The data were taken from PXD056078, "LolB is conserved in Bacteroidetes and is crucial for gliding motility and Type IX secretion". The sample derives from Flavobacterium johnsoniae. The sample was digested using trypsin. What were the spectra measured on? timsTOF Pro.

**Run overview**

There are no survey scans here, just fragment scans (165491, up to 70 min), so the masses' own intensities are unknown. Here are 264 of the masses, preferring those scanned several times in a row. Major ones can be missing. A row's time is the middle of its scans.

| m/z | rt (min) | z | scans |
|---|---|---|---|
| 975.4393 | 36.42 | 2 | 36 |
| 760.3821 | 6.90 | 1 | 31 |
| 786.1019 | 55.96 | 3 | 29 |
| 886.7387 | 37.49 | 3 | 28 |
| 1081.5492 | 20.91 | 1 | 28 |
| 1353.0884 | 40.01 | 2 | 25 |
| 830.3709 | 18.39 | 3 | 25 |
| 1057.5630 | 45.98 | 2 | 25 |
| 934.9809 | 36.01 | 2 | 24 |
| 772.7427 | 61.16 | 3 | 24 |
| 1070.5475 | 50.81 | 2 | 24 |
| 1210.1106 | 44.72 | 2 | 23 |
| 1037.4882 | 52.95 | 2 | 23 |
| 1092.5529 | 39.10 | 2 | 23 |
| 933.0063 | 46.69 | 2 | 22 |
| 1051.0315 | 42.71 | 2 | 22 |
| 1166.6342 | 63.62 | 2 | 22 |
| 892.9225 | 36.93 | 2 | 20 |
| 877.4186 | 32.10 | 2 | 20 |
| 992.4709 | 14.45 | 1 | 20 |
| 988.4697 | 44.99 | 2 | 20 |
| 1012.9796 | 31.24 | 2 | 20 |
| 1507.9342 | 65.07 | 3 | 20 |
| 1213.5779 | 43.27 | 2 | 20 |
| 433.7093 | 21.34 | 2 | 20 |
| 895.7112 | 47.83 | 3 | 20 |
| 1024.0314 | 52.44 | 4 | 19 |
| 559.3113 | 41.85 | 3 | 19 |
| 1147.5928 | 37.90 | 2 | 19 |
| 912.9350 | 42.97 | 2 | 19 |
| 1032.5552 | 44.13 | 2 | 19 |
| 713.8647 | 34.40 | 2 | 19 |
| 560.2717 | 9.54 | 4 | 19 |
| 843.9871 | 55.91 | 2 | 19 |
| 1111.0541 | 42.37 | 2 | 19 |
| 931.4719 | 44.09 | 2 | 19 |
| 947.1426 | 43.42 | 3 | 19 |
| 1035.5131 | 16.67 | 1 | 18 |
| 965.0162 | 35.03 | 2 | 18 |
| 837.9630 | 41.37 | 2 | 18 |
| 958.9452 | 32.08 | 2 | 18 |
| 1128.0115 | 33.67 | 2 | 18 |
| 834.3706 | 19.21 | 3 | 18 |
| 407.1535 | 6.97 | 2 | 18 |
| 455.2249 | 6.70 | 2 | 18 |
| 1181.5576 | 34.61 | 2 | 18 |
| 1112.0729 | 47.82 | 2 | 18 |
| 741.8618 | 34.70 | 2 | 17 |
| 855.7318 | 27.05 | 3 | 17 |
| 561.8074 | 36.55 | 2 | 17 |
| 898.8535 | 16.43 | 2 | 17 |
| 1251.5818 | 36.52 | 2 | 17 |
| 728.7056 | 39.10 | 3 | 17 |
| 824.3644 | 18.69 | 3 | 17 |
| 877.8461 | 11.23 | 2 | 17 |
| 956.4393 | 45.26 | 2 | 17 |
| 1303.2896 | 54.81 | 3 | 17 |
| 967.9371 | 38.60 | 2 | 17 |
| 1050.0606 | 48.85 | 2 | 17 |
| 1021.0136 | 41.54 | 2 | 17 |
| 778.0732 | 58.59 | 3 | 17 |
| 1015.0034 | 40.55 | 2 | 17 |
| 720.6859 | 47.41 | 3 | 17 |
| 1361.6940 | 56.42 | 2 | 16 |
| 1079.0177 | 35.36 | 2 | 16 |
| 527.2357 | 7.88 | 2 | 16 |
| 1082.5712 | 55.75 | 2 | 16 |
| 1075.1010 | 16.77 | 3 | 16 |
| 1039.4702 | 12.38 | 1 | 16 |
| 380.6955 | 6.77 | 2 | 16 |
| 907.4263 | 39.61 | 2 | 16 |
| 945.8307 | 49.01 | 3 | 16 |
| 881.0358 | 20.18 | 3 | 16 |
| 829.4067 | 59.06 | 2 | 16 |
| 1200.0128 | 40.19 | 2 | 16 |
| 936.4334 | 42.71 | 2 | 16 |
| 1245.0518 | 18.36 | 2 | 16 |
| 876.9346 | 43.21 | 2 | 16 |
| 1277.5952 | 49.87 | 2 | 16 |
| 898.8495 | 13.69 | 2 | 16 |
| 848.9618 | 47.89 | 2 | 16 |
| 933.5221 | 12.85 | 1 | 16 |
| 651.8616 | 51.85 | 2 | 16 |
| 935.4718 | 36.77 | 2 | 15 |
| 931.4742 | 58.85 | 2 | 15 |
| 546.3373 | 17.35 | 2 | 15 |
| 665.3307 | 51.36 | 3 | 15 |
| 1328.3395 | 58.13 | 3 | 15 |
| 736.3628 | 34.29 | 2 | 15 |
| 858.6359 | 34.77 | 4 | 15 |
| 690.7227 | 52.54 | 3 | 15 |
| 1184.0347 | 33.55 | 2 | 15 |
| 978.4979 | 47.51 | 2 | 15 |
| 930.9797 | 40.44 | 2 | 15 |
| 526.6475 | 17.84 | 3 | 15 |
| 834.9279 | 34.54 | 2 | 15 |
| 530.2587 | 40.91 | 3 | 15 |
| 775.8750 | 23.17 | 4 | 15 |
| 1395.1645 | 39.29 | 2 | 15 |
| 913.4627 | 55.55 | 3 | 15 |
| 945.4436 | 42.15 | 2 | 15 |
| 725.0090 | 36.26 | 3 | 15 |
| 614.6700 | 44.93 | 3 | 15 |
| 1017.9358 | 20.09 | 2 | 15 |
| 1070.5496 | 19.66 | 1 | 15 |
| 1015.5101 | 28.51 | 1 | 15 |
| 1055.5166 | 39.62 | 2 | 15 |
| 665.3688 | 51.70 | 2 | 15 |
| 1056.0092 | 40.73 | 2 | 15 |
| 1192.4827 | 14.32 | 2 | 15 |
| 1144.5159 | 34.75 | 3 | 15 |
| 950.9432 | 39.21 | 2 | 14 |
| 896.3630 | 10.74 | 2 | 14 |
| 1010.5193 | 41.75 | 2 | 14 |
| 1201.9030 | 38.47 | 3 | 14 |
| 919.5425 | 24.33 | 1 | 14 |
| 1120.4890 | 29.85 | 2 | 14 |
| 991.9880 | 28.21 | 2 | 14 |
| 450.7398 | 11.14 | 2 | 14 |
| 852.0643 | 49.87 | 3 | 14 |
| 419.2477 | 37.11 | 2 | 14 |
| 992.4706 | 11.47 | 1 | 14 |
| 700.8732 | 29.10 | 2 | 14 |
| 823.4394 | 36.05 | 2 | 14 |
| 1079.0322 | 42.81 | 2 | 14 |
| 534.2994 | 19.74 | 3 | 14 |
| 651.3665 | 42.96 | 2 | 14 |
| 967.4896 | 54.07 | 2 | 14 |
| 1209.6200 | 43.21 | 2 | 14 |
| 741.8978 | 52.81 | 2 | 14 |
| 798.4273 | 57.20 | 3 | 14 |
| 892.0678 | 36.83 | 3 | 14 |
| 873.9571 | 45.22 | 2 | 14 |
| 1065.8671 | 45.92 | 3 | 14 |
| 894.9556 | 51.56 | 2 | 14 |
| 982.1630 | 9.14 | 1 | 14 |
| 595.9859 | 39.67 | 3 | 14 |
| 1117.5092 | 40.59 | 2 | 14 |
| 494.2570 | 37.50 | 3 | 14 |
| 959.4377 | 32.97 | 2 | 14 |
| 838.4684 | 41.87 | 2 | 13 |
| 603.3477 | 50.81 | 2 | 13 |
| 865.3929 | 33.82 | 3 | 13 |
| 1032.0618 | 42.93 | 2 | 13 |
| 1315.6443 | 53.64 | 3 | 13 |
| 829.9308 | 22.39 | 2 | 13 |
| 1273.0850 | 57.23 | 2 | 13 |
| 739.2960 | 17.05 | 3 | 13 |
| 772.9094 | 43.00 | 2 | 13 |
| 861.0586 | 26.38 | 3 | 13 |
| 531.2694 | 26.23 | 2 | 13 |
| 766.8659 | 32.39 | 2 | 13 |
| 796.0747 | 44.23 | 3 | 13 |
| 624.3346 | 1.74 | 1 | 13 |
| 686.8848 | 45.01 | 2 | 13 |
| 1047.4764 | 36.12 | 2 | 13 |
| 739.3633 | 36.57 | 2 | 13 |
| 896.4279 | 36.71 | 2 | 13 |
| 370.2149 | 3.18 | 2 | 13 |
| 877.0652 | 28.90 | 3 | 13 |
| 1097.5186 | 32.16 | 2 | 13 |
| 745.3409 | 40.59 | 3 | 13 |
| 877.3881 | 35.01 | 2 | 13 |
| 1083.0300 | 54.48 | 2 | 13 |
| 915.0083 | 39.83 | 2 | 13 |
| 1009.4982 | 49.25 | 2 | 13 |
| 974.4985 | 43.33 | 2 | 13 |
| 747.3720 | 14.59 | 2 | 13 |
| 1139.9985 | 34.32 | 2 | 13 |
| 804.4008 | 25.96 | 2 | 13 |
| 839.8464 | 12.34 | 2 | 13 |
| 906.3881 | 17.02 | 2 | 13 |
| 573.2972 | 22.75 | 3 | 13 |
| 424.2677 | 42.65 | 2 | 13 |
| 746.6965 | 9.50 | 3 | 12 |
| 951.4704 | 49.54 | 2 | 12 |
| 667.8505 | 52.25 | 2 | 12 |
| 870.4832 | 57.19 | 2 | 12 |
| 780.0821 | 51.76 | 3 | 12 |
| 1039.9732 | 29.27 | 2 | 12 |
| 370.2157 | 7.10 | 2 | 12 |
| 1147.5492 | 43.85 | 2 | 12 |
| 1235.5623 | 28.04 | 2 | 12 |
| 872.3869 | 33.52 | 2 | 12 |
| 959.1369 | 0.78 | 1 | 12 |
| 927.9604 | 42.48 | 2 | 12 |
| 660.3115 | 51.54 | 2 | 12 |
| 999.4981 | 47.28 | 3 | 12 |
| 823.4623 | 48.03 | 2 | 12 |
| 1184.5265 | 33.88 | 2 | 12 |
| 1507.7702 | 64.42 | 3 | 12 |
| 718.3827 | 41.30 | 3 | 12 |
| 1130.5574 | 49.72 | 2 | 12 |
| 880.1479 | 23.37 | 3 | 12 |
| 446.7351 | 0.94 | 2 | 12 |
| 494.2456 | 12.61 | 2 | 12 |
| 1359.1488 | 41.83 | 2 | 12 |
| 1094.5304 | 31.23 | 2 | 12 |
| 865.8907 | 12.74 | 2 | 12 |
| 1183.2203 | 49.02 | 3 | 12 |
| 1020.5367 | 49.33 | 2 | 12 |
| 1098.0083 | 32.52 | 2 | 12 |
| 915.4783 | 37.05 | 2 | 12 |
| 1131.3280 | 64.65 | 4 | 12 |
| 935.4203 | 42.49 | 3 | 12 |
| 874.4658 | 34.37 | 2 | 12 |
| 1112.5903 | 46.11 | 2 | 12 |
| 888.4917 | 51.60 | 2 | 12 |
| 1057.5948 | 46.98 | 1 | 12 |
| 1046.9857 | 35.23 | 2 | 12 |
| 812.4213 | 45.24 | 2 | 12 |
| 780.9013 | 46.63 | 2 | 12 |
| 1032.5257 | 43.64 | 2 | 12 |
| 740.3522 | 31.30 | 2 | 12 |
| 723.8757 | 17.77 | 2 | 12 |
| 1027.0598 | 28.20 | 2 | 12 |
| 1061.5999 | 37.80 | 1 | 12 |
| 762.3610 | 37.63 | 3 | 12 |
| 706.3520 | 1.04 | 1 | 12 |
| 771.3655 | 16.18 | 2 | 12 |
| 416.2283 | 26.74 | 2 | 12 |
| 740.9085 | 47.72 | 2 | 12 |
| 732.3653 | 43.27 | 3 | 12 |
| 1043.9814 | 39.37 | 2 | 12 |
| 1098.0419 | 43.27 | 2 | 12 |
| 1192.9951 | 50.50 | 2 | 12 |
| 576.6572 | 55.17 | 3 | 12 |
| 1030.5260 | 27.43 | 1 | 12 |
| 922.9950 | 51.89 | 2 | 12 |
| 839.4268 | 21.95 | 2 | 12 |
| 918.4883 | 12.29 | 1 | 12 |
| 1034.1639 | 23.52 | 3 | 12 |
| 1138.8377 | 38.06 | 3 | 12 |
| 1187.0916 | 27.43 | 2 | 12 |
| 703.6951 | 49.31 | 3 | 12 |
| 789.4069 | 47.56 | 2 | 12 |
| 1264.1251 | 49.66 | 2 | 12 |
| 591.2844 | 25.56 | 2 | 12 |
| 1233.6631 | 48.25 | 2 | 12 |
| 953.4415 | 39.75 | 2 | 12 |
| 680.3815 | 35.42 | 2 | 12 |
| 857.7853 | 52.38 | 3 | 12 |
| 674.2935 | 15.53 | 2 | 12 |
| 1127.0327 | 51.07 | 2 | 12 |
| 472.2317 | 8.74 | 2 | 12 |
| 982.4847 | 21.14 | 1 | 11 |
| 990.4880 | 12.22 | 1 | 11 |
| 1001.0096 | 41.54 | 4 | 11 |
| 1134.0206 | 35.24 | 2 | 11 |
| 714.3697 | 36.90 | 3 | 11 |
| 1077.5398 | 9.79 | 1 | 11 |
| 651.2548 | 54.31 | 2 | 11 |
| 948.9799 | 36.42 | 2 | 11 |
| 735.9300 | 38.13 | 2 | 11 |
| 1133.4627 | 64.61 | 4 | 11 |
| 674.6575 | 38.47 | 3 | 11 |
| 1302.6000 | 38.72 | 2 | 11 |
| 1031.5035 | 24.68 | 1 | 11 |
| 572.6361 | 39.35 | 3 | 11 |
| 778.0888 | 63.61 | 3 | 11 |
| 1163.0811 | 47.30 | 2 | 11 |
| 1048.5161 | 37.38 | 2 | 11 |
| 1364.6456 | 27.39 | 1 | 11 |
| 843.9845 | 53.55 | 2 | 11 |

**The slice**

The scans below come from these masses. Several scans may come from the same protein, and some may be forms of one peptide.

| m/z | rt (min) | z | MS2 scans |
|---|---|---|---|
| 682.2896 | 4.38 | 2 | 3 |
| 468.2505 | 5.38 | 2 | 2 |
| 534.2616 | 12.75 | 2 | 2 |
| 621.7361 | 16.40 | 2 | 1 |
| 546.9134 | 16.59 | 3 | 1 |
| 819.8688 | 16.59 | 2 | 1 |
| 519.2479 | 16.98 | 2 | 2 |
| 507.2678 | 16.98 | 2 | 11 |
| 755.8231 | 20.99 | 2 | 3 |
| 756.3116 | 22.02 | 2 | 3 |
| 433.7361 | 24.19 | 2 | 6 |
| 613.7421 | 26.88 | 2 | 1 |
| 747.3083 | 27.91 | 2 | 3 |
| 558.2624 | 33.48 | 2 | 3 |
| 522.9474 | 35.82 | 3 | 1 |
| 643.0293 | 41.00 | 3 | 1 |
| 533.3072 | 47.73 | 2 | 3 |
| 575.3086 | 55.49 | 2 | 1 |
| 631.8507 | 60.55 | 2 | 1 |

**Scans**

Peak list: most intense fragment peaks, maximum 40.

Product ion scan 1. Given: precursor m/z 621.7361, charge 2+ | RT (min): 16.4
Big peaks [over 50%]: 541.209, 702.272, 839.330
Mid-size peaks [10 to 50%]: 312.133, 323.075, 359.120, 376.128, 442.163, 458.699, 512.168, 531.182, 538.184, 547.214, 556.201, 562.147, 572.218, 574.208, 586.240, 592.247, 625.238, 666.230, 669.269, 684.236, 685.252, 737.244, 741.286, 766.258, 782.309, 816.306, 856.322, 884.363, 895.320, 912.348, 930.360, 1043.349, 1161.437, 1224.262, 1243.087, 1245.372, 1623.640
Sequences that fit:
1. EDNTNQGGGGM(ox)F, 0.90
Source protein: TonB-dependent receptor, plug (Fjoh_0252, A5FND7)
Identified fragments:
| m/z | ion |
|---|---|
| 359.120 | b3 |
| 442.163 | b4-H2O |
| 541.209 | y6 |
| 556.201 | b5-H2O |
| 574.208 | b5 |
| 669.269 | y7 |
| 685.252 | b6-NH3 |
| 702.272 | b6 |
| 741.286 | b7-H2O |
| 816.306 | b8 |
| 856.322 | b9-NH3 |
| 884.363 | y9 |
| 912.348 | b10-H2O |
| 930.360 | b10 |

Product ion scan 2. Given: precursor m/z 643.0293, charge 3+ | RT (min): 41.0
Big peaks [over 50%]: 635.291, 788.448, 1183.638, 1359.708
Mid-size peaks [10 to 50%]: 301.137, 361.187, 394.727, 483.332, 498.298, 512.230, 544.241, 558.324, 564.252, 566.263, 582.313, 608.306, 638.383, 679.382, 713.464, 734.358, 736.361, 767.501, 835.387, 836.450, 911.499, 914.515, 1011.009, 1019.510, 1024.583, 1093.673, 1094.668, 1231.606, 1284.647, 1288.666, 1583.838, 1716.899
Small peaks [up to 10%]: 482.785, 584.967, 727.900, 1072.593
Sequences that fit:
1. VLIELKPDIATVAC(cam)GTAR, 0.90
Source protein: L-ascorbate metabolism protein UlaG, beta-lactamase superfamily (SAMN05444388_102549, A0A1M5JJX9)
Identified fragments:
| m/z | ion |
|---|---|
| 564.252 | y5 |
| 635.291 | y6 |
| 638.383 | b12-NH3(2+) |
| 727.900 | y14-H2O(2+) |
| 734.358 | y7 |
| 914.515 | y17(2+) |
| 1019.510 | y10 |
| 1231.606 | y12 |
| 1359.708 | y13 |
| 1583.838 | y15-H2O |

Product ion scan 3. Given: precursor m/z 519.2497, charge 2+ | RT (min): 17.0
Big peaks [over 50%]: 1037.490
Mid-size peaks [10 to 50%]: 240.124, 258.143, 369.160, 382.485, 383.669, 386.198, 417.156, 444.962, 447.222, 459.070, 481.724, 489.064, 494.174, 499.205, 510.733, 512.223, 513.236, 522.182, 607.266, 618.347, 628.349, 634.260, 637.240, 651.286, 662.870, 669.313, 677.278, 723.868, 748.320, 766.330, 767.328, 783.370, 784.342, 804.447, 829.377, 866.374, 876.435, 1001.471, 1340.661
Sequences that fit:
1. GPVDEIQQK and an aluminium ion in place of three protons (+23.958 Da), position not fixed by the fragments, 0.40
Source protein: TonB-dependent receptor, plug (Fjoh_0252, A5FND7), if the peptide is right
Identified fragments:
| m/z | ion |
|---|---|
| 258.143 | y2-NH3 |
| 383.669 | y6-H2O(2+) |
| 386.198 | y3-NH3 |
| 481.724 | y8-H2O(2+) |
| 510.733 | prec-NH3(2+) |
| 522.182 | b5 |
| 669.313 | y5 |
| 766.330 | y6-H2O |
| 767.328 | y6-NH3 |
| 784.342 | y6 |
| 866.374 | y7-NH3 |
| 1037.490 | prec |

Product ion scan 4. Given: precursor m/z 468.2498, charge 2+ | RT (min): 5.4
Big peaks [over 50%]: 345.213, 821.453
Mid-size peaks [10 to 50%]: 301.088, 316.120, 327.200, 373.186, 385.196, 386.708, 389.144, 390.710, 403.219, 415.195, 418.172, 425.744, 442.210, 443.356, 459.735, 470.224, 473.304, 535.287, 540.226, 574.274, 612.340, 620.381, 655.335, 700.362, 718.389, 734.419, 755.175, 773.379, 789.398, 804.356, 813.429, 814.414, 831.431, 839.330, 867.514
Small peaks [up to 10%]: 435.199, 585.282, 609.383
Sequences that fit:
1. NSNFKPTK, 0.99
Source protein: TonB-dependent receptor, plug (Fjoh_0252, A5FND7)
Identified fragments:
| m/z | ion |
|---|---|
| 316.120 | b3 |
| 327.200 | y3-H2O |
| 345.213 | y3 |
| 459.735 | prec-NH3(2+) |
| 473.304 | y4 |
| 620.381 | y5 |
| 734.419 | y6 |
| 789.398 | b7 |
| 821.453 | y7 |

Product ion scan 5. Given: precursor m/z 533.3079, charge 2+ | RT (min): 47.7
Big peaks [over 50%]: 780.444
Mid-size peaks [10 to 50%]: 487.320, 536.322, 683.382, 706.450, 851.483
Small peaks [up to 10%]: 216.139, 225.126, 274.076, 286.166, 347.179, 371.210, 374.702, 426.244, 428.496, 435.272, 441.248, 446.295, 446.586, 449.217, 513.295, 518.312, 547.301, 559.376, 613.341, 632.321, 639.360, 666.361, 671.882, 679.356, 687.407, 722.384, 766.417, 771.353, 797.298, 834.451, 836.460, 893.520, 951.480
Sequences that fit:
1. TIAPFTIFR, 0.99
Source protein: L-ascorbate metabolism protein UlaG, beta-lactamase superfamily (SAMN05444388_102549, A0A1M5JJX9)
Identified fragments:
| m/z | ion |
|---|---|
| 426.244 | y7(2+) |
| 435.272 | y3 |
| 518.312 | y4-H2O |
| 536.322 | y4 |
| 613.341 | b6-H2O |
| 666.361 | y5-NH3 |
| 780.444 | y6 |
| 834.451 | y7-NH3 |
| 851.483 | y7 |

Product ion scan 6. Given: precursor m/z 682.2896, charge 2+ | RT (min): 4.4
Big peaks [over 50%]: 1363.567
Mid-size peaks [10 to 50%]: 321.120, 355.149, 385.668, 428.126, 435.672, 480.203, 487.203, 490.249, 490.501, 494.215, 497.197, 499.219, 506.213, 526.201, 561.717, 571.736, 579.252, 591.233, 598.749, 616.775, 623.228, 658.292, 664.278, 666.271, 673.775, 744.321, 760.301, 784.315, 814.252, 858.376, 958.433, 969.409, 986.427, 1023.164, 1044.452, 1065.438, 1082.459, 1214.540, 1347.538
Sequences that fit:
1. QREDNTNQGGGGM, 0.85
Source protein: TonB-dependent receptor, plug (Fjoh_0252, A5FND7)
Identified fragments:
| m/z | ion |
|---|---|
| 321.120 | y4 |
| 579.252 | b11(2+) |
| 598.749 | b12-H2O(2+) |
| 673.775 | prec-NH3(2+) |
| 744.321 | b6 |
| 858.376 | b7 |
| 958.433 | a8 |
| 969.409 | b8-NH3 |
| 986.427 | b8 |
| 1082.459 | b10-H2O |
| 1363.567 | prec |

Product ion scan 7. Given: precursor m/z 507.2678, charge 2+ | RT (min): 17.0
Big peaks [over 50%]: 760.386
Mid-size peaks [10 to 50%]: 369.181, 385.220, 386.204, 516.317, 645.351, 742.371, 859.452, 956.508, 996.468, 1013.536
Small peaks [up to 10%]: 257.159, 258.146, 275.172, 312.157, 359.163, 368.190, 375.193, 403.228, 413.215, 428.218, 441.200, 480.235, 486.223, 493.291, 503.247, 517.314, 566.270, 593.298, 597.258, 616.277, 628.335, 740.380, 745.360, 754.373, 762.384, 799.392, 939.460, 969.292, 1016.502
Sequences that fit:
1. GPVDEIQQK, 0.99
Source protein: TonB-dependent receptor, plug (Fjoh_0252, A5FND7)
Identified fragments:
| m/z | ion |
|---|---|
| 257.159 | y2-H2O |
| 258.146 | y2-NH3 |
| 275.172 | y2 |
| 312.157 | internal PVD |
| 369.181 | b4 |
| 385.220 | y3-H2O |
| 386.204 | y3-NH3 |
| 403.228 | y3 |
| 441.200 | internal PVDE |
| 486.223 | internal DEIQ |
| 516.317 | y4 |
| 593.298 | b6-H2O |
| 628.335 | y5-NH3 |
| 645.351 | y5 |
| 742.371 | y6-H2O |
| 760.386 | y6 |
| 859.452 | y7 |
| 956.508 | y8 |
| 1013.536 | prec |

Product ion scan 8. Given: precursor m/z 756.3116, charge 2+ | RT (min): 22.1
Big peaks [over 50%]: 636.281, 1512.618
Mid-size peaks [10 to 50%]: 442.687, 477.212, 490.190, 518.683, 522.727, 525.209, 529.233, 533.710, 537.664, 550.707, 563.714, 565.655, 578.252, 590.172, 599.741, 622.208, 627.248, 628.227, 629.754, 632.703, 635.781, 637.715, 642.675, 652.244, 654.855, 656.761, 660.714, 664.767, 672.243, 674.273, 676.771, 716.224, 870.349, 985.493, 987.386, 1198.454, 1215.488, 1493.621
Sequences that fit:
1. QREDN(deam)TNQGGGGMF, 0.25
2. QREDNTN(deam)QGGGGMF, 0.15
3. QREDNTNQ(deam)GGGGMF, 0.10
The site of the modification is ambiguous.
Source protein: TonB-dependent receptor, plug (Fjoh_0252, A5FND7), if the peptide is right
Identified fragments (top candidate):
| m/z | ion |
|---|---|
| 522.727 | b9(2+) |
| 525.209 | y6 |
| 529.233 | b4 |
| 599.741 | b12-NH3(2+) |
| 627.248 | b5-NH3 |
| 664.767 | b13-H2O(2+) |
| 1198.454 | b12-NH3 |
| 1215.488 | b12 |

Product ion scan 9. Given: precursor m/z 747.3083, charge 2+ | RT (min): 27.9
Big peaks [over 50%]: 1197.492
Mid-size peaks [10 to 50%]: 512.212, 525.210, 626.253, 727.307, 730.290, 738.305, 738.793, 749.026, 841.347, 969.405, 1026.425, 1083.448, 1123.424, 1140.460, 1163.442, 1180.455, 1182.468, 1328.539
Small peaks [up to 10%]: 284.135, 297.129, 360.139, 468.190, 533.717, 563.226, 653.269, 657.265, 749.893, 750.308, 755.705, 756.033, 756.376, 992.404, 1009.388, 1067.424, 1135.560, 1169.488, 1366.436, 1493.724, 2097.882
Sequences that fit:
1. (pyro)-QREDNTNQGGGGMF, 0.99
Source protein: TonB-dependent receptor, plug (Fjoh_0252, A5FND7)
Identified fragments:
| m/z | ion |
|---|---|
| 297.129 | y2 |
| 468.190 | y5 |
| 512.212 | b4 |
| 525.210 | y6 |
| 533.717 | b10-NH3(2+) |
| 626.253 | b5 |
| 653.269 | y7 |
| 727.307 | b6 |
| 738.305 | prec-H2O(2+) |
| 738.793 | prec-NH3(2+) |
| 841.347 | b7 |
| 969.405 | b8 |
| 1009.388 | b9-NH3 |
| 1026.425 | b9 |
| 1083.448 | b10 |
| 1123.424 | b11-NH3 |
| 1140.460 | b11 |
| 1180.455 | b12-NH3 |
| 1197.492 | b12 |
| 1328.539 | b13 |

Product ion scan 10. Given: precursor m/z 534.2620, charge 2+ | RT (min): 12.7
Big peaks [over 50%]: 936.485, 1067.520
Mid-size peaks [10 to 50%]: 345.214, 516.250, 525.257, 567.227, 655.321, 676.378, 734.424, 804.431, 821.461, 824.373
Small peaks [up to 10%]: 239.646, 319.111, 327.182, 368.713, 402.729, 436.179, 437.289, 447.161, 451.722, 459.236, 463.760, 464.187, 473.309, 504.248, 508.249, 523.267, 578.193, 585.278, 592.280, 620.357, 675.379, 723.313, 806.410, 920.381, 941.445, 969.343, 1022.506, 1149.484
Relative to scan 4, this peptide measures about 132.02 Da heavier. Shared peaks include scan 4's y3, y4, y6 and y7.
Sequences that fit:
1. MN(deam)SNFKPTK, 0.99
Source protein: TonB-dependent receptor, plug (Fjoh_0252, A5FND7)
Identified fragments:
| m/z | ion |
|---|---|
| 345.214 | y3 |
| 473.309 | y4 |
| 525.257 | prec-H2O(2+) |
| 578.193 | b5-NH3 |
| 723.313 | b6 |
| 734.424 | y6 |
| 804.431 | y7-NH3 |
| 821.461 | y7 |
| 936.485 | y8 |
| 1067.520 | prec |

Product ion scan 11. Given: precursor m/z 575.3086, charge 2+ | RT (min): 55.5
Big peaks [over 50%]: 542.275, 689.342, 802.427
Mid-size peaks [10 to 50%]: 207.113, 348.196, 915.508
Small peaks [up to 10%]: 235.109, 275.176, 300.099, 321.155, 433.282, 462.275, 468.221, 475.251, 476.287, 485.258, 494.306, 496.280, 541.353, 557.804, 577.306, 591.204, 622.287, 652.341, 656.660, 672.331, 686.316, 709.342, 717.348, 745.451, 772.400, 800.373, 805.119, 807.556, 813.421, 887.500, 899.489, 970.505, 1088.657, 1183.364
Sequences that fit:
1. SFLLFGFYR, 0.99
Source protein: TonB-dependent receptor, plug (Fjoh_0252, A5FND7)
Identified fragments:
| m/z | ion |
|---|---|
| 207.113 | a2 |
| 235.109 | b2 |
| 321.155 | y2-NH3 |
| 348.196 | b3 |
| 468.221 | y3-NH3 |
| 485.258 | y3 |
| 542.275 | y4 |
| 672.331 | y5-NH3 |
| 689.342 | y5 |
| 802.427 | y6 |
| 915.508 | y7 |

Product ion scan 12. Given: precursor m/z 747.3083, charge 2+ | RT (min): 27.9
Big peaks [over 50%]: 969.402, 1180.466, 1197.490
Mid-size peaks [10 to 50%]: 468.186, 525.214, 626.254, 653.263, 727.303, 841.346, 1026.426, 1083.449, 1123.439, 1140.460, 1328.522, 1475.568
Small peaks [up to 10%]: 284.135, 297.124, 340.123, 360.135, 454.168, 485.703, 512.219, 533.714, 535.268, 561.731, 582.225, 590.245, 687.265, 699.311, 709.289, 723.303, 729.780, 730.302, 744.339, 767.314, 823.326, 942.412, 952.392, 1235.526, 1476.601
The same precursor as scan 9 and at about the same time. Recurring here: that scan's b9, b10, b11, b12, b13, y2, y5 and y6.
Sequences that fit:
1. (pyro)-QREDNTNQGGGGMF, 0.99
Source protein: TonB-dependent receptor, plug (Fjoh_0252, A5FND7)
Identified fragments:
| m/z | ion |
|---|---|
| 297.124 | y2 |
| 468.186 | y5 |
| 525.214 | y6 |
| 533.714 | b10-NH3(2+) |
| 561.731 | b11-H2O(2+) |
| 590.245 | b12-H2O(2+) |
| 626.254 | b5 |
| 699.311 | a6 |
| 709.289 | b6-H2O |
| 727.303 | b6 |
| 767.314 | y8 |
| 823.326 | b7-H2O |
| 841.346 | b7 |
| 969.402 | b8 |
| 1026.426 | b9 |
| 1083.449 | b10 |
| 1123.439 | b11-NH3 |
| 1140.460 | b11 |
| 1180.466 | b12-NH3 |
| 1197.490 | b12 |
| 1328.522 | b13 |

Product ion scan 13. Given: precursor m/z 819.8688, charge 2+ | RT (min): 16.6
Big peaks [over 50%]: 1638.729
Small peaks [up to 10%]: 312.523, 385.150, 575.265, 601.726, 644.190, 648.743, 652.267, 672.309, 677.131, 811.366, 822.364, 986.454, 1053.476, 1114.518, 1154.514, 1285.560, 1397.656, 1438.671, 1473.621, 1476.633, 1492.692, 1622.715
Compared with scan 12, this peptide measures about 145.12 Da heavier. Shifted by that mass: that scan's b7 to 986.454 (b8 here), b8 to 1114.518 (b9 here), b13 to 1473.621 (b14 here).
Sequences that fit:
1. KQREDNTNQGGGGMF, 0.60
Source protein: TonB-dependent receptor, plug (Fjoh_0252, A5FND7), if the peptide is right
Identified fragments:
| m/z | ion |
|---|---|
| 811.366 | prec-NH3(2+) |
| 986.454 | b8 |
| 1114.518 | b9 |
| 1154.514 | b10-NH3 |
| 1473.621 | b14 |
| 1638.729 | prec |

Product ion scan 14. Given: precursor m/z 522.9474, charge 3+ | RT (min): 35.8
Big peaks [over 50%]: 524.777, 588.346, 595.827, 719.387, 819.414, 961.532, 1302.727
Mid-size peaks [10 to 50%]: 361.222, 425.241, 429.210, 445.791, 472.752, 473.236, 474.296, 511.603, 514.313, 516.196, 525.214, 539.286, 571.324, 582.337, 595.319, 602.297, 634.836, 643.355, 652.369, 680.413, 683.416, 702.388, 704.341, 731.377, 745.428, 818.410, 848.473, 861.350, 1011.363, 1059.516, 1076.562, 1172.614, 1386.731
Sequences that fit:
1. YTLLDNKMNISVR, 0.99
Source protein: TonB-dependent receptor, plug (Fjoh_0252, A5FND7)
Identified fragments:
| m/z | ion |
|---|---|
| 361.222 | y3 |
| 472.752 | y8-NH3(2+) |
| 474.296 | y4 |
| 571.324 | y5-NH3 |
| 588.346 | y5 |
| 595.319 | y10(2+) |
| 643.355 | y11-NH3(2+) |
| 702.388 | y12(2+) |
| 719.387 | y6 |
| 961.532 | y8 |
| 1059.516 | y9-NH3 |
| 1076.562 | y9 |
| 1172.614 | y10-NH3 |
| 1302.727 | y11 |
| 1386.731 | y12-NH3 |

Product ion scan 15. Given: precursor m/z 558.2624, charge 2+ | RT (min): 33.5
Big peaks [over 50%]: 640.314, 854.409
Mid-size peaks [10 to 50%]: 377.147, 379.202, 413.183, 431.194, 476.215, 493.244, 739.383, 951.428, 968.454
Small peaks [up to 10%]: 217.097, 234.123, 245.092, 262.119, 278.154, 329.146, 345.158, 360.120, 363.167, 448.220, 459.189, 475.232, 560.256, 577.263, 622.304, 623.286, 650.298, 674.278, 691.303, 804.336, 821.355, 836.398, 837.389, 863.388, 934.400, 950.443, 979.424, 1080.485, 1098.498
Sequences that fit:
1. FNDVFNTMK, 0.99
Source protein: TonB-dependent receptor, plug (Fjoh_0252, A5FND7)
Identified fragments:
| m/z | ion |
|---|---|
| 234.123 | a2 |
| 245.092 | b2-NH3 |
| 262.119 | b2 |
| 278.154 | y2 |
| 329.146 | internal NDV |
| 345.158 | internal FNT-H2O |
| 360.120 | b3-NH3 |
| 363.167 | internal FNT |
| 377.147 | b3 |
| 379.202 | y3 |
| 448.220 | a4 |
| 459.189 | b4-NH3 |
| 475.232 | y4-H2O |
| 476.215 | b4 |
| 493.244 | y4 |
| 622.304 | y5-H2O |
| 623.286 | b5 |
| 640.314 | y5 |
| 739.383 | y6 |
| 821.355 | b7-NH3 |
| 836.398 | y7-H2O |
| 837.389 | y7-NH3 |
| 854.409 | y7 |
| 950.443 | y8-H2O |
| 951.428 | y8-NH3 |
| 968.454 | y8 |

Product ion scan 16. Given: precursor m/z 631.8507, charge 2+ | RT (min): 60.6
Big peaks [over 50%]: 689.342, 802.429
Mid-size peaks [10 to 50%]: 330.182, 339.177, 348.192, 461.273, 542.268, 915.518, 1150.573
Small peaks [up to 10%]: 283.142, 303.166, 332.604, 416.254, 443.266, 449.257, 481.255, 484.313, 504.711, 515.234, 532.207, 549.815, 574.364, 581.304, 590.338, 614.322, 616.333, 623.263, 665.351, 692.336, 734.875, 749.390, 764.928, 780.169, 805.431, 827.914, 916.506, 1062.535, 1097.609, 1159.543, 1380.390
Compared with scan 11, the neutral mass is about 113.08 Da heavier. Recurring here: scan 11's y4, y5, y6 and y7. Moved by the same mass: that scan's b2 to 348.192 (b3 here), b3 to 461.273 (b4 here).
Sequences that fit:
1. LSFLLFGFYR, 0.90
Source protein: TonB-dependent receptor, plug (Fjoh_0252, A5FND7)
Identified fragments:
| m/z | ion |
|---|---|
| 330.182 | b3-H2O |
| 348.192 | b3 |
| 443.266 | b4-H2O |
| 461.273 | b4 |
| 515.234 | internal FGFY |
| 542.268 | y4 |
| 574.364 | b5 |
| 689.342 | y5 |
| 802.429 | y6 |
| 915.518 | y7 |

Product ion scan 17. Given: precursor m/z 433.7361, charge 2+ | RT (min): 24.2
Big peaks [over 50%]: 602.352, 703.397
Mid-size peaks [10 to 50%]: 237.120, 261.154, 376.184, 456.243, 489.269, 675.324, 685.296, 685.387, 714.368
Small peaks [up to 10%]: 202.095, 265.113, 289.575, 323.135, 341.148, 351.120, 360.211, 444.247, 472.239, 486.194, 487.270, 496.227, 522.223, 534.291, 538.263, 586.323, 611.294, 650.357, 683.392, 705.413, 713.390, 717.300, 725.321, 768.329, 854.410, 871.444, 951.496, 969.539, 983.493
Sequences that fit:
1. YTLLDNK, 0.99
Source protein: TonB-dependent receptor, plug (Fjoh_0252, A5FND7)
Identified fragments:
| m/z | ion |
|---|---|
| 237.120 | a2 |
| 261.154 | y2 |
| 265.113 | b2 |
| 376.184 | y3 |
| 456.243 | internal LLDN |
| 472.239 | y4-NH3 |
| 489.269 | y4 |
| 602.352 | y5 |
| 685.387 | y6-H2O |
| 703.397 | y6 |

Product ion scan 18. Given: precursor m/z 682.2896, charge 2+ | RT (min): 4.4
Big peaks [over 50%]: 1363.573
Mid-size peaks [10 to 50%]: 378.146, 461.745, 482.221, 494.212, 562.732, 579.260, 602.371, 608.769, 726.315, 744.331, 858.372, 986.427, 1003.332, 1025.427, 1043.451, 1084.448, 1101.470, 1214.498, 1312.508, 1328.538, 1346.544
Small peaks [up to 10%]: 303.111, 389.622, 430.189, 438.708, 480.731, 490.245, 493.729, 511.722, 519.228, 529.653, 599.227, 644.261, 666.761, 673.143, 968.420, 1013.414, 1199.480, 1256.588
The same precursor as scan 6 and at about the same time. Shared peaks include that scan's b6, b7, b8 and b11(2+).
Sequences that fit:
1. QREDNTNQGGGGM, 0.99
Source protein: TonB-dependent receptor, plug (Fjoh_0252, A5FND7)
Identified fragments:
| m/z | ion |
|---|---|
| 303.111 | y4-H2O |
| 378.146 | y5 |
| 579.260 | b11(2+) |
| 726.315 | b6-H2O |
| 744.331 | b6 |
| 858.372 | b7 |
| 968.420 | b8-H2O |
| 986.427 | b8 |
| 1025.427 | b9-H2O |
| 1043.451 | b9 |
| 1214.498 | b12 |
| 1363.573 | prec |

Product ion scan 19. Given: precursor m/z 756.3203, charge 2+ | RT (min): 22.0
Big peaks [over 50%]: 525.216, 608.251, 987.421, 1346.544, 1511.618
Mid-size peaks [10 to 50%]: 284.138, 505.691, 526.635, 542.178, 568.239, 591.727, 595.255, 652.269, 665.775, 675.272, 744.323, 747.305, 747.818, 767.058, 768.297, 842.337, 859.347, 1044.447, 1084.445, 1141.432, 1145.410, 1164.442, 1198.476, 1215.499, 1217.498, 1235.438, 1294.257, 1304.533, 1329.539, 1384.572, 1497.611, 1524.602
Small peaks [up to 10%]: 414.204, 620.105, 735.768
Relative to scan 9, this peptide measures about 18.02 Da heavier. Recurring here: scan 9's y6. Shifted by that mass: scan 9's b8 to 987.421, b9 to 1044.447, b12 to 1215.499, b13 to 1346.544.
Sequences that fit:
1. QREDNTN(deam)QGGGGMF, 0.95
Source protein: TonB-dependent receptor, plug (Fjoh_0252, A5FND7)
Identified fragments:
| m/z | ion |
|---|---|
| 414.204 | b3 |
| 525.216 | y6 |
| 608.251 | b12(2+) |
| 744.323 | b6 |
| 747.305 | prec-H2O(2+) |
| 768.297 | y8 |
| 842.337 | b7-NH3 |
| 859.347 | b7 |
| 987.421 | b8 |
| 1044.447 | b9 |
| 1084.445 | b10-NH3 |
| 1141.432 | b11-NH3 |
| 1198.476 | b12-NH3 |
| 1215.499 | b12 |
| 1329.539 | b13-NH3 |
| 1346.544 | b13 |
| 1511.618 | prec |

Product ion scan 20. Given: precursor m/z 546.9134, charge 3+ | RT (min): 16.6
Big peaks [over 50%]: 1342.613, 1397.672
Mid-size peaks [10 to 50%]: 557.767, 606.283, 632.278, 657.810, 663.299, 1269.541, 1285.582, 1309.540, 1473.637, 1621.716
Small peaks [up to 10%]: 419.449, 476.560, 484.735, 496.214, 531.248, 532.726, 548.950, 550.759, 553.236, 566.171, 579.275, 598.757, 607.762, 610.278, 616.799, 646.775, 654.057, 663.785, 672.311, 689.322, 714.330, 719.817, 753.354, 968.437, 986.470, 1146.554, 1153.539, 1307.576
Relative to scan 9, this peptide measures about 145.12 Da heavier. Shifted by that mass: that scan's b7 to 986.470 (b8 here), b11 to 1285.582 (b12 here), b12 to 1342.613 (b13 here), b13 to 1473.637 (b14 here).
Sequences that fit:
1. KQREDNTNQGGGGMF, 0.85
Source protein: TonB-dependent receptor, plug (Fjoh_0252, A5FND7)
Identified fragments:
| m/z | ion |
|---|---|
| 484.735 | b8-H2O(2+) |
| 557.767 | b9(2+) |
| 606.283 | b11-NH3(2+) |
| 663.299 | b13-NH3(2+) |
| 753.354 | b6-H2O |
| 986.470 | b8 |
| 1153.539 | b10-H2O |
| 1285.582 | b12 |
| 1342.613 | b13 |
| 1473.637 | b14 |

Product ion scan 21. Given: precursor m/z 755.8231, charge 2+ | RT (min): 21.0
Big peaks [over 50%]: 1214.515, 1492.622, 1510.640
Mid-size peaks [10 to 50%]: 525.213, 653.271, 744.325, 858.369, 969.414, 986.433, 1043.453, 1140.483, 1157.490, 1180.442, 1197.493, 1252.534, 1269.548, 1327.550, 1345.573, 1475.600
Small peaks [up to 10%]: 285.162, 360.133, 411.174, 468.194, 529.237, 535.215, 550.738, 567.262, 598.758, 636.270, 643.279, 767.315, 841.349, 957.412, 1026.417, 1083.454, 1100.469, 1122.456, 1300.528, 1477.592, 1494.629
Relative to scan 19, the neutral mass is about 0.99 Da lighter. The peaks in common include scan 19's b6 and y6. Moved by the same mass: that scan's b7 to 858.369, b8 to 986.433, b9 to 1043.453, b12 to 1214.515, b13 to 1345.573.
Sequences that fit:
1. QREDNTNQGGGGMF, 0.99
Source protein: TonB-dependent receptor, plug (Fjoh_0252, A5FND7)
Identified fragments:
| m/z | ion |
|---|---|
| 285.162 | b2 |
| 411.174 | y4 |
| 468.194 | y5 |
| 525.213 | y6 |
| 529.237 | b4 |
| 550.738 | b10(2+) |
| 598.758 | b12-H2O(2+) |
| 643.279 | b5 |
| 653.271 | y7 |
| 744.325 | b6 |
| 767.315 | y8 |
| 841.349 | b7-NH3 |
| 858.369 | b7 |
| 969.414 | b8-NH3 |
| 986.433 | b8 |
| 1026.417 | b9-NH3 |
| 1043.453 | b9 |
| 1083.454 | b10-NH3 |
| 1100.469 | b10 |
| 1140.483 | b11-NH3 |
| 1157.490 | b11 |
| 1197.493 | b12-NH3 |
| 1214.515 | b12 |
| 1327.550 | b13-H2O |
| 1345.573 | b13 |
| 1510.640 | prec |

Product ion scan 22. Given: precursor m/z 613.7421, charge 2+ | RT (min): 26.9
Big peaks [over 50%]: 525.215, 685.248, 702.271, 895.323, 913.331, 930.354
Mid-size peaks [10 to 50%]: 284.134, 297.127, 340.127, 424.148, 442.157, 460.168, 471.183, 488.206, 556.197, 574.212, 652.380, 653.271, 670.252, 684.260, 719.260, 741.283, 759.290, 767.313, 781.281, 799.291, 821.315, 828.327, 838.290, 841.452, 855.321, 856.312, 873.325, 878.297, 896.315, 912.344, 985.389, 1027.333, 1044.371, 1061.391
Compared with scan 1, the neutral mass is about 15.99 Da lighter. Recurring here: scan 1's b5, b6 and b10. Shifted by that mass: that scan's y6 to 525.215, y7 to 653.271.
Sequences that fit:
1. EDNTNQGGGGMF, 0.99
Source protein: TonB-dependent receptor, plug (Fjoh_0252, A5FND7)
Identified fragments:
| m/z | ion |
|---|---|
| 297.127 | y2 |
| 442.157 | b4-H2O |
| 460.168 | b4 |
| 525.215 | y6 |
| 556.197 | b5-H2O |
| 574.212 | b5 |
| 653.271 | y7 |
| 684.260 | b6-H2O |
| 685.248 | b6-NH3 |
| 702.271 | b6 |
| 741.283 | b7-H2O |
| 759.290 | b7 |
| 767.313 | y8 |
| 799.291 | b8-NH3 |
| 855.321 | b9-H2O |
| 856.312 | b9-NH3 |
| 873.325 | b9 |
| 912.344 | b10-H2O |
| 913.331 | b10-NH3 |
| 930.354 | b10 |
| 1044.371 | b11-NH3 |
| 1061.391 | b11 |

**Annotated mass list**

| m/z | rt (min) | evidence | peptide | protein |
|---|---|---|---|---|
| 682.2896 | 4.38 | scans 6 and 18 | QREDNTNQGGGGM | TonB-dependent receptor, plug (A5FND7) |
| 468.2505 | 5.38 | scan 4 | NSNFKPTK | TonB-dependent receptor, plug (A5FND7) |
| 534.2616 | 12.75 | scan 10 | MN(deam)SNFKPTK | TonB-dependent receptor, plug (A5FND7) |
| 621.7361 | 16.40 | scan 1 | EDNTNQGGGGM(ox)F | TonB-dependent receptor, plug (A5FND7) |
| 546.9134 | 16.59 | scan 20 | KQREDNTNQGGGGMF | TonB-dependent receptor, plug (A5FND7) |
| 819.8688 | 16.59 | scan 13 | KQREDNTNQGGGGMF (uncertain) | TonB-dependent receptor, plug (A5FND7), if the peptide is right |
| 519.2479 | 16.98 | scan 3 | GPVDEIQQK plus an aluminium ion in place of three protons (+23.958 Da), site not determined (only a guess) | TonB-dependent receptor, plug (A5FND7), if the peptide is right |
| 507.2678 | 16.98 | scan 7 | GPVDEIQQK | TonB-dependent receptor, plug (A5FND7) |
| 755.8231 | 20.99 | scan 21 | QREDNTNQGGGGMF | TonB-dependent receptor, plug (A5FND7) |
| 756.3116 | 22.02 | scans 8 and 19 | QREDNTN(deam)QGGGGMF | TonB-dependent receptor, plug (A5FND7) |
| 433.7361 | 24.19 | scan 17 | YTLLDNK | TonB-dependent receptor, plug (A5FND7) |
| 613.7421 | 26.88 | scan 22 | EDNTNQGGGGMF | TonB-dependent receptor, plug (A5FND7) |
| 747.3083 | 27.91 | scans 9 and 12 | (pyro)-QREDNTNQGGGGMF | TonB-dependent receptor, plug (A5FND7) |
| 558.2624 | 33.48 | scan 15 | FNDVFNTMK | TonB-dependent receptor, plug (A5FND7) |
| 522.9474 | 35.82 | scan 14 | YTLLDNKMNISVR | TonB-dependent receptor, plug (A5FND7) |
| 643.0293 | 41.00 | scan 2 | VLIELKPDIATVAC(cam)GTAR | L-ascorbate metabolism protein UlaG, beta-lactamase superfamily (A0A1M5JJX9) |
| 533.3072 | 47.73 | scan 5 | TIAPFTIFR | L-ascorbate metabolism protein UlaG, beta-lactamase superfamily (A0A1M5JJX9) |
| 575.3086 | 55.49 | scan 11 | SFLLFGFYR | TonB-dependent receptor, plug (A5FND7) |
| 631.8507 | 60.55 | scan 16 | LSFLLFGFYR | TonB-dependent receptor, plug (A5FND7) |

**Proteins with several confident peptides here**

- Scans 1, 4, 6, 7, 9, 10, 11, 12, 14, 15, 16, 17, 18, 19, 20, 21 and 22: 12 peptides of TonB-dependent receptor, plug (Fjoh_0252, A5FND7). These scans cover residues 688-696, 698-716, 729-750 and 791-805 of its 805 residues. Scans 3, 8 and 13 may belong here too.
- Scans 2 and 5: 2 peptides of L-ascorbate metabolism protein UlaG, beta-lactamase superfamily (SAMN05444388_102549, A0A1M5JJX9). These scans cover residues 31-39 and 170-187 of its 255 residues.